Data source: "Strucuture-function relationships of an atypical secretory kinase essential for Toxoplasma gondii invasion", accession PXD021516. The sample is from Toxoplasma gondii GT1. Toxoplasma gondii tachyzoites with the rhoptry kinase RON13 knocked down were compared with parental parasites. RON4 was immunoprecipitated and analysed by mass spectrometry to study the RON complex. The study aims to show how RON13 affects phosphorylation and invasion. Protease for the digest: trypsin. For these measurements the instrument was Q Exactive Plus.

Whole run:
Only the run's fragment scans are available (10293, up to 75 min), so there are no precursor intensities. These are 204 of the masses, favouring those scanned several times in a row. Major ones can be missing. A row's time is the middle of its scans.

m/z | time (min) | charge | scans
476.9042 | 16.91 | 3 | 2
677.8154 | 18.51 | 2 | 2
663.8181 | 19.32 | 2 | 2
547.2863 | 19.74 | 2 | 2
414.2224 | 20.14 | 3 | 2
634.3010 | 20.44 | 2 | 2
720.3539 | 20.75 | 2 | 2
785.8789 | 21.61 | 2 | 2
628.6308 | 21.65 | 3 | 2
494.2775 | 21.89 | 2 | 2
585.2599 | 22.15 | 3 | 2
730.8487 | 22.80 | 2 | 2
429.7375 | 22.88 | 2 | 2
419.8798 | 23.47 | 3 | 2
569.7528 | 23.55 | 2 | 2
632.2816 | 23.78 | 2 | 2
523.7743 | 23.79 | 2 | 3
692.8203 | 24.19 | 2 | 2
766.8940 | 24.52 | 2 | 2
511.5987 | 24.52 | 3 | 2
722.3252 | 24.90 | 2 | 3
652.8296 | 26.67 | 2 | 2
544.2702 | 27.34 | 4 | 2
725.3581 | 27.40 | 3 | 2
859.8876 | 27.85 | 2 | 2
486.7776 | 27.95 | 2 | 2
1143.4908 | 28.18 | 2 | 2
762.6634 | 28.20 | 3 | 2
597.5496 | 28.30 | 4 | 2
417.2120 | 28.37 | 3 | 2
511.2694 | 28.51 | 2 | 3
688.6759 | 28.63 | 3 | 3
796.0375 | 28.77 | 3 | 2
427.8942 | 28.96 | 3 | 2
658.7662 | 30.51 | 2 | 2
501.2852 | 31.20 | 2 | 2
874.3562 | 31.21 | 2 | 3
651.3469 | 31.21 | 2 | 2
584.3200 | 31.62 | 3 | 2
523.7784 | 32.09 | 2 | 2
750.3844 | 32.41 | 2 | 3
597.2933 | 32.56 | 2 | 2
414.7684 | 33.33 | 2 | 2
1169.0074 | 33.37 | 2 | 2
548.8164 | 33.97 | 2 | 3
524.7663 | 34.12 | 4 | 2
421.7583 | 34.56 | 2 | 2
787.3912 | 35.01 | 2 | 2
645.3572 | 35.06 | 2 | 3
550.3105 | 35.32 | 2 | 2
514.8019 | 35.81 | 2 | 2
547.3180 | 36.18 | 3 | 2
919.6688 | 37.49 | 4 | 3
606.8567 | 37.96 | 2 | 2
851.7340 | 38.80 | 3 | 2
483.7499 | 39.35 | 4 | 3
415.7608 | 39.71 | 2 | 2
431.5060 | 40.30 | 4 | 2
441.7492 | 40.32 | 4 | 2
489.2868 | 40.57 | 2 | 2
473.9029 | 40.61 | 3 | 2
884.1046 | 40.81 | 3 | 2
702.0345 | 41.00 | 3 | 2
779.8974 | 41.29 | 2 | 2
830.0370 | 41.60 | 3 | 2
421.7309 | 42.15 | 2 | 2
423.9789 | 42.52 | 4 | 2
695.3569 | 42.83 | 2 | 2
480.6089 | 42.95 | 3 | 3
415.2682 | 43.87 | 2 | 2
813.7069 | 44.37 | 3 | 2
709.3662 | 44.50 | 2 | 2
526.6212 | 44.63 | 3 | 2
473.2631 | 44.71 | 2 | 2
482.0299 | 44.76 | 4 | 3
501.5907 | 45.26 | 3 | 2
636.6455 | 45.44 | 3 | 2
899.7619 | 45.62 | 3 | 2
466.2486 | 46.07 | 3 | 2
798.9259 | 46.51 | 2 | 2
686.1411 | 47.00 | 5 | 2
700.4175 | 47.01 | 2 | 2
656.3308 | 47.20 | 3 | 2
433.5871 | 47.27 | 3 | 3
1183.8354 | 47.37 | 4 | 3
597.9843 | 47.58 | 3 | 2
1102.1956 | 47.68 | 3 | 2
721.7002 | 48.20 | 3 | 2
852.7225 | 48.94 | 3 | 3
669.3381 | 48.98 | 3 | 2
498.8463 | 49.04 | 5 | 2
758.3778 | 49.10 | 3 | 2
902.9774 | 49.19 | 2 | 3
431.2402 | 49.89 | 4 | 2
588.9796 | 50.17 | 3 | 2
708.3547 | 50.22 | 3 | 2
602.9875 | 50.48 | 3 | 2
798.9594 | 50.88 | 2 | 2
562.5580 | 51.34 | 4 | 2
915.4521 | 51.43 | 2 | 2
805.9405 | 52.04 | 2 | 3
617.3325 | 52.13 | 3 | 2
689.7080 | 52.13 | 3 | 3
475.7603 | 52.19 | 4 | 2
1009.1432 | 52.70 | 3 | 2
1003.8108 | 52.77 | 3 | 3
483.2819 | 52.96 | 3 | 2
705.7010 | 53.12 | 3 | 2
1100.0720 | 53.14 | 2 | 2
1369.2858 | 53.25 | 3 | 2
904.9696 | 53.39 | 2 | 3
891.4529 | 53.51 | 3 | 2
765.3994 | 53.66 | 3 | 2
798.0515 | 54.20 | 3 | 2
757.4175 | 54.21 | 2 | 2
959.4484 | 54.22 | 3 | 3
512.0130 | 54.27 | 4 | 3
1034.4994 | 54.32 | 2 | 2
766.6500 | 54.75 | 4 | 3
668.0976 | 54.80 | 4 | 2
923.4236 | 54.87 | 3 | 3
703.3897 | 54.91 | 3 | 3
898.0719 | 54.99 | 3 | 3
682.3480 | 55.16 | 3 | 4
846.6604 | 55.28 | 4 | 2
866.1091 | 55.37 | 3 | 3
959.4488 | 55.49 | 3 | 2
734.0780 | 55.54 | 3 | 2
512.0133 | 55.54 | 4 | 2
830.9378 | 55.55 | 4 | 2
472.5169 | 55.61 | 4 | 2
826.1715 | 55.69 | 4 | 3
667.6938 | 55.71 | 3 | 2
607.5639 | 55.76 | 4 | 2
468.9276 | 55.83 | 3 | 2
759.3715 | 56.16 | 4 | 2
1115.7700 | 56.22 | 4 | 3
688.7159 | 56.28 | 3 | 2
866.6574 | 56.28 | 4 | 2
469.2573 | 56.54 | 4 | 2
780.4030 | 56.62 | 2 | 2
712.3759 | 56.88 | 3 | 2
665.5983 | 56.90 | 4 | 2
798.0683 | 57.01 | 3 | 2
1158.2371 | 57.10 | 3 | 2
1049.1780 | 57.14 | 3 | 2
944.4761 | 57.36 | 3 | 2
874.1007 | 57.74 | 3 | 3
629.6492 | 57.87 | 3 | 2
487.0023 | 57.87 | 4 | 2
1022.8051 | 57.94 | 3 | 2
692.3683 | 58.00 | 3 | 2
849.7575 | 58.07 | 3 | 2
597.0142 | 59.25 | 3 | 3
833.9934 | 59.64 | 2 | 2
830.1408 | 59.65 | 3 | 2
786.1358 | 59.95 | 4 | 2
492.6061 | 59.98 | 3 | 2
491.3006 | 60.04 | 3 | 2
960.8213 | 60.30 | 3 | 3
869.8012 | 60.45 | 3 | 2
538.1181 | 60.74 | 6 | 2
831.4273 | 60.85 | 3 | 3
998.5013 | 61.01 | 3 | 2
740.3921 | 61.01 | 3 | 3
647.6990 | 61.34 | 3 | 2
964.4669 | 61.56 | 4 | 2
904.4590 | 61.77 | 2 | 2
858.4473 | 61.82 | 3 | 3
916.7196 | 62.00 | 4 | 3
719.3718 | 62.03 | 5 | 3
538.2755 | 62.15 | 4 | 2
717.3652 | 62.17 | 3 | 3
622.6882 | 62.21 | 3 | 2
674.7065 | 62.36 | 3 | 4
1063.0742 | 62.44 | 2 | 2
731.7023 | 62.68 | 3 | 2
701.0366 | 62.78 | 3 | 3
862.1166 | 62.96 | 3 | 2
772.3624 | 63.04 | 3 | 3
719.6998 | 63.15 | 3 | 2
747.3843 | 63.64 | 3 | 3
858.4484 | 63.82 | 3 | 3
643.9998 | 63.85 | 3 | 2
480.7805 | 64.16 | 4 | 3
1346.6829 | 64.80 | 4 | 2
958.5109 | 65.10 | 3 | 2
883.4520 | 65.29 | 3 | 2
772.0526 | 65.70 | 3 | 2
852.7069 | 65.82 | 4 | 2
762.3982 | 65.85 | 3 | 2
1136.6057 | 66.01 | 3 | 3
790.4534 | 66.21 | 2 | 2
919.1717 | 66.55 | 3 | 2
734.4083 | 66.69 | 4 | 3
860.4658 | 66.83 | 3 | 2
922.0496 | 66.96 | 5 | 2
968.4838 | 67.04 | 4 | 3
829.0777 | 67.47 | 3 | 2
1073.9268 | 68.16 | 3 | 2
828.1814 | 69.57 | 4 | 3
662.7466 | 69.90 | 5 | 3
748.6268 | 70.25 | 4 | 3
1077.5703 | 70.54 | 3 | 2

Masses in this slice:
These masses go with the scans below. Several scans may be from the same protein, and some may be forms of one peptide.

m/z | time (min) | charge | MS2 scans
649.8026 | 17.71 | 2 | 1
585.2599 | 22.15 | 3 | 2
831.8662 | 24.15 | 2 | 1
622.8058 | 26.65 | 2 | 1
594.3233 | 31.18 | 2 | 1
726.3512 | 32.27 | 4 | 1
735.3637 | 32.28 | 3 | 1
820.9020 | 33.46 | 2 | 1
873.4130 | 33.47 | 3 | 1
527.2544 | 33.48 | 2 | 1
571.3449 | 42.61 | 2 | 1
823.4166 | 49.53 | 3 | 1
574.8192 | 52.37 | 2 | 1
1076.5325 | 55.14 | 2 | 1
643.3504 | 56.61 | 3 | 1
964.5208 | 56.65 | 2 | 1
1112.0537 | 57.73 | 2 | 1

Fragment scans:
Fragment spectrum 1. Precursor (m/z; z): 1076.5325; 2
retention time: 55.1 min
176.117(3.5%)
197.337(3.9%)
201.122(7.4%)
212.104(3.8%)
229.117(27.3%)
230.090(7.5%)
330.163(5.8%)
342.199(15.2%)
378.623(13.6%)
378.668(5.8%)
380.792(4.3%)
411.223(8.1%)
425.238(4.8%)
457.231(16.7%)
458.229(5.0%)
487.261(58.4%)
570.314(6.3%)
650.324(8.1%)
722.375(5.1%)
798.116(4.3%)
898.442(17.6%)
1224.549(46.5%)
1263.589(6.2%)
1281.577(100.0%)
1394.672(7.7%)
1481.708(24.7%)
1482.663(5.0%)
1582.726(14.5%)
Best match: DIIDLTSLGPNDTFYPASGR [near certain, 99%]
Protein: DnaJ domain-containing protein (TGGT1_232050, S7V2Q7)
Peak annotations:
487.261,y5
650.324,y6
898.442,y8
1224.549,y11
1281.577,y12
1394.672,y13
1481.708,y14
1582.726,y15
229.117,b2
342.199,b3
457.231,b4
570.314,b5
1263.589,y12-H2O
201.122,a2
212.104,internal PN
330.163,internal DLT

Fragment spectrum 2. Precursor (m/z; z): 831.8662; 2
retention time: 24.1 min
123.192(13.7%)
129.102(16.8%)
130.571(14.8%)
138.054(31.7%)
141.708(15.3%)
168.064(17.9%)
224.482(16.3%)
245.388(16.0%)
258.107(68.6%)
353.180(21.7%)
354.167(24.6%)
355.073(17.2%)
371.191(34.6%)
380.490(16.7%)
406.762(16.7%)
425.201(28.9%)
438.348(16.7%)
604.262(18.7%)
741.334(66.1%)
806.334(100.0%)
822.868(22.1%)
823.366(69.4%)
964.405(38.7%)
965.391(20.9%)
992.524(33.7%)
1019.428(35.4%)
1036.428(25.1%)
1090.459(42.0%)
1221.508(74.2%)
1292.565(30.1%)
Best match: QELAGEAGTPDC[+57.0215]ETGK [very likely, 90%]
Protein: OST3/OST6 family protein (TGGT1_295090, S7VXJ5)
Peak annotations:
806.334,y7
964.405,y9
1221.508,y12
1292.565,y13
258.107,b2
371.191,b3
129.102,y1-H2O
353.180,b3-H2O
354.167,b3-NH3
425.201,b4-NH3
822.868,precursor-H2O²⁺
823.366,precursor-NH3²⁺

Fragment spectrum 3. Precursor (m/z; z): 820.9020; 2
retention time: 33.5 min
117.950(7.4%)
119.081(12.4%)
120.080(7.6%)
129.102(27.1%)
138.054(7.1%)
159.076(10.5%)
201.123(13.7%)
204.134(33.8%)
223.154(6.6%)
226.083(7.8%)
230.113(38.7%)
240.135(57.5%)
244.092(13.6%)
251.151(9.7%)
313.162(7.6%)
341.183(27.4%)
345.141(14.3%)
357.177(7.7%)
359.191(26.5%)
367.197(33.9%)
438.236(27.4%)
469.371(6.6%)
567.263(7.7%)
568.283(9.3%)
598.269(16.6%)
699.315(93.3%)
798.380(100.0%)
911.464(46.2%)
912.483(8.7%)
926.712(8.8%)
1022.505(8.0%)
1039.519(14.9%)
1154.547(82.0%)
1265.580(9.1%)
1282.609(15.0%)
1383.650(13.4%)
Best match: ASVTQDQIVTC[+57.0215]AYGK [near certain, 99%]
Protein: SAG-related sequence SRS38B (TGGT1_267140, S7UH64)
Peak annotations:
204.134,y2
367.197,y3
438.236,y4
598.269,y5
699.315,y6
798.380,y7
911.464,y8
1039.519,y9
1154.547,y10
1282.609,y11
1383.650,y12
159.076,b2
359.191,b4
129.102,y1-H2O
1022.505,y9-NH3
1265.580,y11-NH3
240.135,b3-H2O
341.183,b4-H2O
201.123,internal VT
230.113,internal TQ
244.092,internal QD
345.141,internal TQD
357.177,internal DQI

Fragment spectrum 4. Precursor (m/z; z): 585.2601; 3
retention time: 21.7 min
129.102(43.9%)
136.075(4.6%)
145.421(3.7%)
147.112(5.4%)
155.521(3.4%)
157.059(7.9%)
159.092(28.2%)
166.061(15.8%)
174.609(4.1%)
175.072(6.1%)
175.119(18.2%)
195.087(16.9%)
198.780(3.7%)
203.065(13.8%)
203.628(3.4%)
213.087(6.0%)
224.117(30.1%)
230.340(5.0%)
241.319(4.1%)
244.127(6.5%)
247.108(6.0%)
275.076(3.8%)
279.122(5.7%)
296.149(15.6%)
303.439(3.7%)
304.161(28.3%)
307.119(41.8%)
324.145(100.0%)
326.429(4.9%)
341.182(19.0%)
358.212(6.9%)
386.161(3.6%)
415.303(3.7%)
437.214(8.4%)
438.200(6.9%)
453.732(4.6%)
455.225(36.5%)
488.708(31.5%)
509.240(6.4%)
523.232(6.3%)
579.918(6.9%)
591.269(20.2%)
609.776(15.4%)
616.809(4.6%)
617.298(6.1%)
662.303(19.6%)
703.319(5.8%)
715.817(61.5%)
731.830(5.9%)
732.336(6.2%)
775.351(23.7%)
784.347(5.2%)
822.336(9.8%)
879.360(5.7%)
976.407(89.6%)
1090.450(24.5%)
Best match: WHPDKNPGC[+57.0215]AGC[+57.0215]QAR [near certain, 99%]
Protein: DnaJ domain-containing protein (TGGT1_232050, S7V2Q7)
Peak annotations:
175.119,y1
591.269,y5
662.303,y6
822.336,y7
879.360,y8
976.407,y9
488.708,y9²⁺
1090.450,y10
609.776,y11²⁺
715.817,y13²⁺
784.347,y14²⁺
523.232,y14³⁺
324.145,b2
296.149,a2
213.087,internal PD
244.127,internal DK
341.182,internal PDK
455.225,internal PDKN
159.092,imm(W)

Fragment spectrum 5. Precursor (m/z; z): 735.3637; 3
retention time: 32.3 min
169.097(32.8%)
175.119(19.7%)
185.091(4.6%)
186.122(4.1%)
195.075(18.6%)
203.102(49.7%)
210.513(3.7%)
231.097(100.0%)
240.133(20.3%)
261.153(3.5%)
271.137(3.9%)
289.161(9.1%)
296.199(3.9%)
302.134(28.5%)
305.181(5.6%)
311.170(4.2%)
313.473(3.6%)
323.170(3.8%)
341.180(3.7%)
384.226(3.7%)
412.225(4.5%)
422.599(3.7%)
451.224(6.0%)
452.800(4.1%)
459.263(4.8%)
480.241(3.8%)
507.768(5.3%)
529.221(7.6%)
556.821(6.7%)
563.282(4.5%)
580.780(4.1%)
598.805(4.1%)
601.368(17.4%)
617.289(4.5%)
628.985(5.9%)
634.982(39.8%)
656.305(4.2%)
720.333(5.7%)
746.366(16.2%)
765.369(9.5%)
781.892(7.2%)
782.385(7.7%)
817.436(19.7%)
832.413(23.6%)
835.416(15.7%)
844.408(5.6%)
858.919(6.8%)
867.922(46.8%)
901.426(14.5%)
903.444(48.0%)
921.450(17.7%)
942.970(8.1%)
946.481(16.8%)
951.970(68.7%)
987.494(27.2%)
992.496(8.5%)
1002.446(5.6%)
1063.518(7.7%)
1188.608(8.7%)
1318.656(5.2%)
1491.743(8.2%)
Best match: TEAPAATASSEGGKETDLLAER [near certain, 99%]
Protein: ALG11 mannosyltransferase N-terminal domain-containing protein (TGGT1_246982, S7V0X1)
Peak annotations:
175.119,y1
601.368,y5
817.436,y7
946.481,y8
1188.608,y11
1491.743,y14
746.366,y14²⁺
781.892,y15²⁺
832.413,y16²⁺
867.922,y17²⁺
903.444,y18²⁺
951.970,y19²⁺
634.982,y19³⁺
987.494,y20²⁺
231.097,b2
302.134,b3
858.919,y17-H2O²⁺
942.970,y19-H2O²⁺
203.102,a2
169.097,internal AP
186.122,internal GK
240.133,internal APA
311.170,internal APAA
341.180,internal PAAT

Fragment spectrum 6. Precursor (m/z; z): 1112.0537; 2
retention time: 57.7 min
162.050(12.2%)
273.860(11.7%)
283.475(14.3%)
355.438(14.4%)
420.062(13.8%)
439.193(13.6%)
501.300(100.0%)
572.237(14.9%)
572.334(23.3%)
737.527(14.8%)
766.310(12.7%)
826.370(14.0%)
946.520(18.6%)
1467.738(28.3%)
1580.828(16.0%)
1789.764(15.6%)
Best match: AAAGDADALSTFWSSSLAPLGSK [very likely, 90%]
Protein: RNA recognition motif-containing protein (TGGT1_240710, S7URD1)
Peak annotations:
501.300,y5
572.334,y6
946.520,y10
1467.738,y14
1580.828,y15
572.237,b7
439.193,b6-H2O

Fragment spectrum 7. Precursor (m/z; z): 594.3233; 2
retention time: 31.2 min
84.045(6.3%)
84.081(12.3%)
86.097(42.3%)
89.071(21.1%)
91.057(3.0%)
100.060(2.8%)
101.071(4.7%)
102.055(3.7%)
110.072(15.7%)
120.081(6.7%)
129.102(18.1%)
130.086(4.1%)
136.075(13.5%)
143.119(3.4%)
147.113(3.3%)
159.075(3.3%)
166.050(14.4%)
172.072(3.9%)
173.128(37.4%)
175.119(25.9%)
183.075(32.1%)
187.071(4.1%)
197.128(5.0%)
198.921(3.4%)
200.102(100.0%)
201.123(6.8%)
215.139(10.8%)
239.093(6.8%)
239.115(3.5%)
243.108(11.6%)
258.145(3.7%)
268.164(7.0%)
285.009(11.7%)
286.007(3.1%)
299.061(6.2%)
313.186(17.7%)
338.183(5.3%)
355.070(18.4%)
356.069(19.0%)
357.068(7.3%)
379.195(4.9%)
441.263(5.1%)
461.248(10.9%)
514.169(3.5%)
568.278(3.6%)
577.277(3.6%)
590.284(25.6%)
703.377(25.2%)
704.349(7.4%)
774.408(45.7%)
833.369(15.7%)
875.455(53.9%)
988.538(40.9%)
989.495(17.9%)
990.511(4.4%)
Best match: AQLTAIENATR [near certain, 99%]
Protein: RNA recognition motif-containing protein (TGGT1_240710, S7URD1)
Peak annotations:
175.119,y1
461.248,y4
590.284,y5
703.377,y6
774.408,y7
875.455,y8
988.538,y9
200.102,b2
313.186,b3
379.195,y7-NH3²⁺
183.075,b2-NH3
197.128,internal LT-H2O
215.139,internal LT
84.045,imm(E-H2O)
86.097,imm(L/I)
101.071,imm(Q)
102.055,imm(E)

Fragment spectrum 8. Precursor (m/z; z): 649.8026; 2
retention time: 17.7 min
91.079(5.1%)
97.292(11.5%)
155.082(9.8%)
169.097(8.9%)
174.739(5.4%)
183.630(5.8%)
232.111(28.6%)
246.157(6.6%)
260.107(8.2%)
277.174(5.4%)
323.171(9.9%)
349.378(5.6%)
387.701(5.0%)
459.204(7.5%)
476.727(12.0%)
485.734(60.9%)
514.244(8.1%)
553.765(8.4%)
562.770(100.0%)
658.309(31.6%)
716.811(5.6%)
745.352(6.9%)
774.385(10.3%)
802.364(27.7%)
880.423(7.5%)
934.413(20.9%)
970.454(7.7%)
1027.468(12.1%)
Best match: SSPGPAGSPGEEAR [near certain, 99%]
Protein: DnaJ domain-containing protein (TGGT1_232050, S7V2Q7)
Peak annotations:
246.157,y2
658.309,y6
745.352,y7
802.364,y8
970.454,y10
485.734,y10²⁺
1027.468,y11
514.244,y11²⁺
562.770,y12²⁺
476.727,y10-H2O²⁺
553.765,y12-H2O²⁺
155.082,internal PG
169.097,internal PA
323.171,internal PGPA

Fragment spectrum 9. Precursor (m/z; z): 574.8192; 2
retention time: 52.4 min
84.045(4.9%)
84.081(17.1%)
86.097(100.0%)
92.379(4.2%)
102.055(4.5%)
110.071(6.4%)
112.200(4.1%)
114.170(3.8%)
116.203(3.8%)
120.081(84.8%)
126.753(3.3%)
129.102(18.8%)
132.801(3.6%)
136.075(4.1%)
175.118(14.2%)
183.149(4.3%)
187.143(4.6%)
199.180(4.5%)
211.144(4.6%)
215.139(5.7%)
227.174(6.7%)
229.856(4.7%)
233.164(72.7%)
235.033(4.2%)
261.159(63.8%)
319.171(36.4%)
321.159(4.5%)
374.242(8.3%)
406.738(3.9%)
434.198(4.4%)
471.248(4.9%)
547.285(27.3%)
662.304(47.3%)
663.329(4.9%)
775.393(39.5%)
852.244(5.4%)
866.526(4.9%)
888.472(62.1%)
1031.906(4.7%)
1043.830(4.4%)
Best match: LFLLDLDGSR [near certain, 99%]
Protein: DnaJ domain-containing protein (TGGT1_232050, S7V2Q7)
Peak annotations:
175.118,y1
319.171,y3
434.198,y4
547.285,y5
662.304,y6
775.393,y7
888.472,y8
261.159,b2
374.242,b3
233.164,a2
199.180,internal LL-CO
227.174,internal LL
86.097,imm(L/I)
120.081,imm(F)

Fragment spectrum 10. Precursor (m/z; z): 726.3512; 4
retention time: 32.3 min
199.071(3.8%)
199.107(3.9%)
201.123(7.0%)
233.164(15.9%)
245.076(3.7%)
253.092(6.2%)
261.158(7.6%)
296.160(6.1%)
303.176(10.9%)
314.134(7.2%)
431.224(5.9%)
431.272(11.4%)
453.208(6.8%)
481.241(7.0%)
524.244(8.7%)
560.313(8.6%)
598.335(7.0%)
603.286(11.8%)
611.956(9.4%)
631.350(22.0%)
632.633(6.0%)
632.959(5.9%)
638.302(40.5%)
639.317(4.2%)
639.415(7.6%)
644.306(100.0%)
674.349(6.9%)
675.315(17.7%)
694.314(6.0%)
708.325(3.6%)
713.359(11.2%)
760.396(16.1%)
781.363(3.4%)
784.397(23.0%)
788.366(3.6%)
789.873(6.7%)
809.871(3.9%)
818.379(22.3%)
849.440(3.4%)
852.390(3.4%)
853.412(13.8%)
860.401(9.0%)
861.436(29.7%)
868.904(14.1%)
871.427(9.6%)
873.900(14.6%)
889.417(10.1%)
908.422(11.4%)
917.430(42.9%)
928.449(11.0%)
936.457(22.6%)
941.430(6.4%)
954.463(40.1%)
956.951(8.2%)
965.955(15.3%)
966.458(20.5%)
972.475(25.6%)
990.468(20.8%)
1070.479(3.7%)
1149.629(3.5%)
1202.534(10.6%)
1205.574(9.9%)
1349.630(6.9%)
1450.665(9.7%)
Best match: FLSLHDASTPPTGQTGSSQETEAEKQR [near certain, 99%]
Protein: DnaJ domain-containing protein (TGGT1_232050, S7V2Q7)
Peak annotations:
303.176,y2
431.272,y3
560.313,y4
631.350,y5
760.396,y6
861.436,y7
431.224,y7²⁺
1205.574,y10
603.286,y10²⁺
1349.630,y12
675.315,y12²⁺
1450.665,y13
789.873,y14²⁺
818.379,y15²⁺
868.904,y16²⁺
917.430,y17²⁺
611.956,y17³⁺
965.955,y18²⁺
644.306,y18³⁺
261.158,b2
598.335,b5
713.359,b6
784.397,b7
871.427,b8
972.475,b9
956.951,b19²⁺
781.363,y14-NH3²⁺
809.871,y15-NH3²⁺
908.422,y17-H2O²⁺
853.412,b8-H2O
954.463,b9-H2O
233.164,a2
199.107,internal TP
201.123,internal LS
253.092,internal HD
296.160,internal TPP
453.208,internal SLHD
481.241,internal PPTGQ
966.458,y18²⁺ M+1

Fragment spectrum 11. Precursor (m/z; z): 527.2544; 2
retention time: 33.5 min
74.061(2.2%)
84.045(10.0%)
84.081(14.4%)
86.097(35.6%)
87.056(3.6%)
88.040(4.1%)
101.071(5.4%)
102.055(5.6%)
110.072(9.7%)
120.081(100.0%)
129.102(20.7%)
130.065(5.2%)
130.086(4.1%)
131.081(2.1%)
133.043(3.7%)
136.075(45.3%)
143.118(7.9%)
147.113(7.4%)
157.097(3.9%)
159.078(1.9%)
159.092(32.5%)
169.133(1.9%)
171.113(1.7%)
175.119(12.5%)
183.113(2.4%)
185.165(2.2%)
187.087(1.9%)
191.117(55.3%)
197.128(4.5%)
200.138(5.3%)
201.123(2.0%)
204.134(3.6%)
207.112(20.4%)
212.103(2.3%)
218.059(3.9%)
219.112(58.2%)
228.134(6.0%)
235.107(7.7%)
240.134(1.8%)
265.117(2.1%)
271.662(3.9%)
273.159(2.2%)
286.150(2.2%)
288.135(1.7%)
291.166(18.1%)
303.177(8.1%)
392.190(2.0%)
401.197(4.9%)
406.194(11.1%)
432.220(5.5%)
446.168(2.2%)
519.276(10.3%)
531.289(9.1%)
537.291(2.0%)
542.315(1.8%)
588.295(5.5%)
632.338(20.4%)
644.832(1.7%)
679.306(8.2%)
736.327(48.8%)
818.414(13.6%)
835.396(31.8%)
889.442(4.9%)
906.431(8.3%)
Best match: FAVGC[+57.0215]LDSGK [near certain, 99%]
Protein: SAG-related sequence SRS38B (TGGT1_267140, S7UH64)
Peak annotations:
147.113,y1
204.134,y2
291.166,y3
406.194,y4
519.276,y5
679.306,y6
736.327,y7
835.396,y8
906.431,y9
219.112,b2
129.102,y1-H2O
130.086,y1-NH3
191.117,a2
143.118,internal AV-CO
157.097,internal VG
171.113,internal AV
218.059,internal GC[+57.0215]
228.134,internal AVG
446.168,internal GC[+57.0215]LD
84.081,imm(K-NH3)
86.097,imm(L/I)
88.040,imm(D)
120.081,imm(F)
133.043,imm(C(cam))

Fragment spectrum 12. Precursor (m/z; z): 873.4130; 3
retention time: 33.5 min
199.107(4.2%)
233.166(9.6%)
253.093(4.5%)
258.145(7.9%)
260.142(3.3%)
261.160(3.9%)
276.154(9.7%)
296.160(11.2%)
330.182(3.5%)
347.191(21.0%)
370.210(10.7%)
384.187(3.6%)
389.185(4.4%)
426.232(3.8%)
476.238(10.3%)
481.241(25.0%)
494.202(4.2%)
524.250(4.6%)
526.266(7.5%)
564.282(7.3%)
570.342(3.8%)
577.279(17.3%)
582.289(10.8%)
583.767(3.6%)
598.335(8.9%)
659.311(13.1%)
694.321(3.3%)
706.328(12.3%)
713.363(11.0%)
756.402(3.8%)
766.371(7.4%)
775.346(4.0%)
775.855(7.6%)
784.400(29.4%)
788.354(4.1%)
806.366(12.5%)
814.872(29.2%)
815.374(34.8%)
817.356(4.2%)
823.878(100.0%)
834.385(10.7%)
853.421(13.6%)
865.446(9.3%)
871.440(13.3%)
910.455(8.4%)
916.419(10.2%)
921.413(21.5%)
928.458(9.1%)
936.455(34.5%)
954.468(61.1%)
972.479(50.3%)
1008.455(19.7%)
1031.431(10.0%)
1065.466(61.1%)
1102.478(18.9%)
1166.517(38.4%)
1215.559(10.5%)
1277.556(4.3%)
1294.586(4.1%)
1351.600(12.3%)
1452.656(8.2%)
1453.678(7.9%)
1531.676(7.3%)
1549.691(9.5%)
Relative to scan 10, the neutral mass is about 284.16 Da lighter. Recurring here: scan 10's b2, b5, b6, b7, b8 and b9. Shifted by that mass: that scan's y4 to 276.154 (y2 here), y5 to 347.191 (y3 here), y6 to 476.238 (y4 here), y7 to 577.279 (y5 here), y10 to 921.413 (y8 here).
Best match: FLSLHDASTPPTGQTGSSQETEAEK [near certain, 99%]
Protein: DnaJ domain-containing protein (TGGT1_232050, S7V2Q7)
Peak annotations:
276.154,y2
347.191,y3
476.238,y4
577.279,y5
706.328,y6
834.385,y7
921.413,y8
1008.455,y9
1065.466,y10
1166.517,y11
583.767,y11²⁺
1294.586,y12
1351.600,y13
1452.656,y14
1549.691,y15
775.346,y15²⁺
823.878,y16²⁺
261.160,b2
598.335,b5
713.363,b6
784.400,b7
871.440,b8
972.479,b9
258.145,y2-H2O
817.356,y7-NH3
1277.556,y12-NH3
1531.676,y15-H2O
814.872,y16-H2O²⁺
815.374,y16-NH3²⁺
330.182,b3-H2O
853.421,b8-H2O
954.468,b9-H2O
526.266,b10-H2O²⁺
233.166,a2
570.342,a5
756.402,a7
199.107,internal TP
253.093,internal HD
296.160,internal TPP
384.187,internal PTGQ
481.241,internal PPTGQ
582.289,internal PPTGQT

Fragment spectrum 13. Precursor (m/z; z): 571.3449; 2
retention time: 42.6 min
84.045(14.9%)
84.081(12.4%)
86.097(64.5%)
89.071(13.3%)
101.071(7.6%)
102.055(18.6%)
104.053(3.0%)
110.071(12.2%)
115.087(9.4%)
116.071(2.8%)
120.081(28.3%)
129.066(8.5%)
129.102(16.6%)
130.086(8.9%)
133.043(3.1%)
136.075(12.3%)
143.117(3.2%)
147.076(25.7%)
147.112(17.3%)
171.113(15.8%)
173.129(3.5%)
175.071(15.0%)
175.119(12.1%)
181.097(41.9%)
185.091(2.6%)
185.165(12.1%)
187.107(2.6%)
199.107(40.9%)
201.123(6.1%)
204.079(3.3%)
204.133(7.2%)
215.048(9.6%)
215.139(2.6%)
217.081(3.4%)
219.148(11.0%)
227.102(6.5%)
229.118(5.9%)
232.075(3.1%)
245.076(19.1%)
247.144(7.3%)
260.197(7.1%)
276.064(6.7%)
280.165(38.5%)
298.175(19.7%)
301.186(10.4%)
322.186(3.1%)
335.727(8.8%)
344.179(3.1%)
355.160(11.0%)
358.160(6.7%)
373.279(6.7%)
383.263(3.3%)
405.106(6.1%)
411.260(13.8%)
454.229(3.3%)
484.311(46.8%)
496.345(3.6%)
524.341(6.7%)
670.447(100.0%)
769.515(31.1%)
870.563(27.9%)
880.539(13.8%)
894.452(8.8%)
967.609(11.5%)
Best match: SSPTVPSLLLK [near certain, 99%]
Protein: DnaJ domain-containing protein (TGGT1_232050, S7V2Q7)
Peak annotations:
147.112,y1
260.197,y2
373.279,y3
670.447,y6
335.727,y6²⁺
769.515,y7
870.563,y8
967.609,y9
484.311,y9²⁺
175.071,b2
129.102,y1-H2O
130.086,y1-NH3
355.160,b4-H2O
454.229,b5-H2O
147.076,a2
171.113,internal PT-CO
173.129,internal TV-CO
181.097,internal PT-H2O
185.091,internal SP
199.107,internal PT
201.123,internal TV
280.165,internal PTV-H2O
298.175,internal PTV
411.260,internal PSLL
524.341,internal PSLLL
84.081,imm(K-NH3)
86.097,imm(L/I)

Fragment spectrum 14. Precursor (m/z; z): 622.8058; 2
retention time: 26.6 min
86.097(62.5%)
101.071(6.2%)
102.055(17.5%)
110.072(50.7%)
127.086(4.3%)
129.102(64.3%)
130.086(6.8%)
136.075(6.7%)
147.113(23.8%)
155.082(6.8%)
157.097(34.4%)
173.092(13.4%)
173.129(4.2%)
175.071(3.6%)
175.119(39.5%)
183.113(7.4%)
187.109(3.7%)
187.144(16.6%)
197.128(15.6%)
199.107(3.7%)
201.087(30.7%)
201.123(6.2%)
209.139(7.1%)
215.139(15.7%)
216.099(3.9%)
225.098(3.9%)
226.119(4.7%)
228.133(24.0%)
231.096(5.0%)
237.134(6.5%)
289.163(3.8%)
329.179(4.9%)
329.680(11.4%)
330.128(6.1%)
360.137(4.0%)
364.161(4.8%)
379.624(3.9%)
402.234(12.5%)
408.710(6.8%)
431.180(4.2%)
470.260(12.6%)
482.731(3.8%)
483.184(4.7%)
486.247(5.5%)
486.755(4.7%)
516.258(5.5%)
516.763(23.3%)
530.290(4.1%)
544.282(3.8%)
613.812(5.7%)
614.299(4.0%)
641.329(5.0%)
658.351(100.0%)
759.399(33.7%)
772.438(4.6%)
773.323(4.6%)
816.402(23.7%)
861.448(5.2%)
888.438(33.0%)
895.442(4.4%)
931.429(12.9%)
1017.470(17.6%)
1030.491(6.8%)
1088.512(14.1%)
Best match: GVAEETPGTLDR [very likely, 90%]
Protein: RNA recognition motif-containing protein (TGGT1_240710, S7URD1)
Peak annotations:
175.119,y1
658.351,y6
329.680,y6²⁺
759.399,y7
888.438,y8
1017.470,y9
1088.512,y10
157.097,b2
228.133,b3
641.329,y6-NH3
129.102,a2
614.299,precursor-NH3²⁺
127.086,internal PG-CO
155.082,internal PG
173.092,internal AE-CO
187.144,internal TL-CO
197.128,internal TL-H2O
199.107,internal TP
201.087,internal AE
215.139,internal TL
231.096,internal ET
330.128,internal AEE
360.137,internal EET
86.097,imm(L/I)
102.055,imm(E)

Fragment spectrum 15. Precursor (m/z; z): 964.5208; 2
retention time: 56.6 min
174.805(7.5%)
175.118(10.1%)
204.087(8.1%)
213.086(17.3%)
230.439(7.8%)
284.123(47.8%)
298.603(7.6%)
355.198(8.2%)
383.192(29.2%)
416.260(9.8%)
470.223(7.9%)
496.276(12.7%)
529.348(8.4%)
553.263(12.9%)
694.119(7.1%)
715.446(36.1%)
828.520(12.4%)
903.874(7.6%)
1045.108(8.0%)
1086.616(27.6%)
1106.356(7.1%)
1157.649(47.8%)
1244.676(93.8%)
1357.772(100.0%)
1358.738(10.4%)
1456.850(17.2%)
Best match: TSPDAVLSAEEISVLLQR [near certain, 99%]
Protein: DnaJ domain-containing protein (TGGT1_232050, S7V2Q7)
Peak annotations:
175.118,y1
416.260,y3
529.348,y4
715.446,y6
828.520,y7
1086.616,y9
1157.649,y10
1244.676,y11
1357.772,y12
1456.850,y13
553.263,b6-H2O
213.086,internal PD
284.123,internal PDA
383.192,internal PDAV
496.276,internal PDAVL

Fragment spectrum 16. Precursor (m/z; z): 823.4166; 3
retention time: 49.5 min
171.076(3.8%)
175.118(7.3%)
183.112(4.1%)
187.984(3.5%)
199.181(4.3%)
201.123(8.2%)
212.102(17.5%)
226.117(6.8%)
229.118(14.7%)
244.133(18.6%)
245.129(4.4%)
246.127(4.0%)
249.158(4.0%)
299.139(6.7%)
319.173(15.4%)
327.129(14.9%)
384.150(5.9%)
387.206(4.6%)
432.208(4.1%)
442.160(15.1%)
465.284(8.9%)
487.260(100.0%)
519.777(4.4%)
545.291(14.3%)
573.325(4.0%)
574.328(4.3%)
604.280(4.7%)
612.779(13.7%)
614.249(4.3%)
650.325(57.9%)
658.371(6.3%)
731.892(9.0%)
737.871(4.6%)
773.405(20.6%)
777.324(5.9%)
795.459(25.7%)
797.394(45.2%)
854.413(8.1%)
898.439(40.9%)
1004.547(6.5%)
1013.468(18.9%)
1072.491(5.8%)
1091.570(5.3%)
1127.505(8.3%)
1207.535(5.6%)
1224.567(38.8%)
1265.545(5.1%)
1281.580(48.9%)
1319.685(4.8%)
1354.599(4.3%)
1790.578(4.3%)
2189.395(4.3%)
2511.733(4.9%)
Against scan 1, this peptide measures about 316.18 Da heavier. Recurring here: that scan's y5, y6, y8, y11 and y12. Moved by the same mass: scan 1's b2 to 545.291 (b5 here), b3 to 658.371 (b6 here), b4 to 773.405 (b7 here).
Best match: TSKDIIDLTSLGPNDTFYPASGR [near certain, 99%]
Protein: DnaJ domain-containing protein (TGGT1_232050, S7V2Q7)
Peak annotations:
175.118,y1
319.173,y3
487.260,y5
244.133,y5²⁺
650.325,y6
797.394,y7
898.439,y8
1013.468,y9
1127.505,y10
1224.567,y11
612.779,y11²⁺
1281.580,y12
432.208,b4
545.291,b5
658.371,b6
773.405,b7
387.206,b7²⁺
1207.535,y11-NH3
604.280,y11-NH3²⁺
171.076,b2-H2O
183.112,internal SL-H2O
201.123,internal SL
212.102,internal PN
229.118,internal DI
327.129,internal PND
384.150,internal GPND

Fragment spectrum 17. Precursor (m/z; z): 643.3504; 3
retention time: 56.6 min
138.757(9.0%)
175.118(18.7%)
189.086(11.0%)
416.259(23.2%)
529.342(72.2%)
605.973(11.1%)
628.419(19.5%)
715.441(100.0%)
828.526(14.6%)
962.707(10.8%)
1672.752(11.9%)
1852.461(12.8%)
Same neutral mass as scan 15, at another charge and at about the same time. The peaks in common include that scan's y1, y3, y4, y6 and y7.
Best match: TSPDAVLSAEEISVLLQR [very likely, 90%]
Protein: DnaJ domain-containing protein (TGGT1_232050, S7V2Q7)
Peak annotations:
175.118,y1
416.259,y3
529.342,y4
715.441,y6
828.526,y7
189.086,b2

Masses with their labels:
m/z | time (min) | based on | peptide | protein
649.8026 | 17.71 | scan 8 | SSPGPAGSPGEEAR | DnaJ domain-containing protein (S7V2Q7)
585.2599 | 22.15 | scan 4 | WHPDKNPGC[+57.0215]AGC[+57.0215]QAR | DnaJ domain-containing protein (S7V2Q7)
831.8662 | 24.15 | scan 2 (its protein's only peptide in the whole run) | QELAGEAGTPDC[+57.0215]ETGK | OST3/OST6 family protein (S7VXJ5) (rests on one peptide)
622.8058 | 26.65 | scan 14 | GVAEETPGTLDR | RNA recognition motif-containing protein (S7URD1)
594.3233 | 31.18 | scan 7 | AQLTAIENATR | RNA recognition motif-containing protein (S7URD1)
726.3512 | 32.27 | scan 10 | FLSLHDASTPPTGQTGSSQETEAEKQR | DnaJ domain-containing protein (S7V2Q7)
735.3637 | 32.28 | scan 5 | TEAPAATASSEGGKETDLLAER | ALG11 mannosyltransferase N-terminal domain-containing protein (S7V0X1)
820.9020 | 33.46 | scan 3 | ASVTQDQIVTC[+57.0215]AYGK | SAG-related sequence SRS38B (S7UH64)
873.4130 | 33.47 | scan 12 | FLSLHDASTPPTGQTGSSQETEAEK | DnaJ domain-containing protein (S7V2Q7)
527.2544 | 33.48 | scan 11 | FAVGC[+57.0215]LDSGK | SAG-related sequence SRS38B (S7UH64)
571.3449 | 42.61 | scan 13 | SSPTVPSLLLK | DnaJ domain-containing protein (S7V2Q7)
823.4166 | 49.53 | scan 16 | TSKDIIDLTSLGPNDTFYPASGR | DnaJ domain-containing protein (S7V2Q7)
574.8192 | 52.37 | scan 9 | LFLLDLDGSR | DnaJ domain-containing protein (S7V2Q7)
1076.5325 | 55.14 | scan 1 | DIIDLTSLGPNDTFYPASGR | DnaJ domain-containing protein (S7V2Q7)
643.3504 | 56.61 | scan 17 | TSPDAVLSAEEISVLLQR | DnaJ domain-containing protein (S7V2Q7)
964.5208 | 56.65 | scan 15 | TSPDAVLSAEEISVLLQR | DnaJ domain-containing protein (S7V2Q7)
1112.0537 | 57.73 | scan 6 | AAAGDADALSTFWSSSLAPLGSK | RNA recognition motif-containing protein (S7URD1)

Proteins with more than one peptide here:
- Scans 1, 4, 8, 9, 10, 12, 13, 15, 16 and 17: 9 peptides of DnaJ domain-containing protein (TGGT1_232050, S7V2Q7). These scans cover residues 105-118, 229-243, 284-306, 438-448, 603-620 and 711-747 of its 869 residues.
- Scans 3 and 11: 2 peptides of SAG-related sequence SRS38B (TGGT1_267140, S7UH64). These scans cover residues 191-200 and 215-229 of its 390 residues.
- Scans 6, 7 and 14: 3 peptides of RNA recognition motif-containing protein (TGGT1_240710, S7URD1). These scans cover residues 155-165, 738-760 and 784-795 of its 929 residues.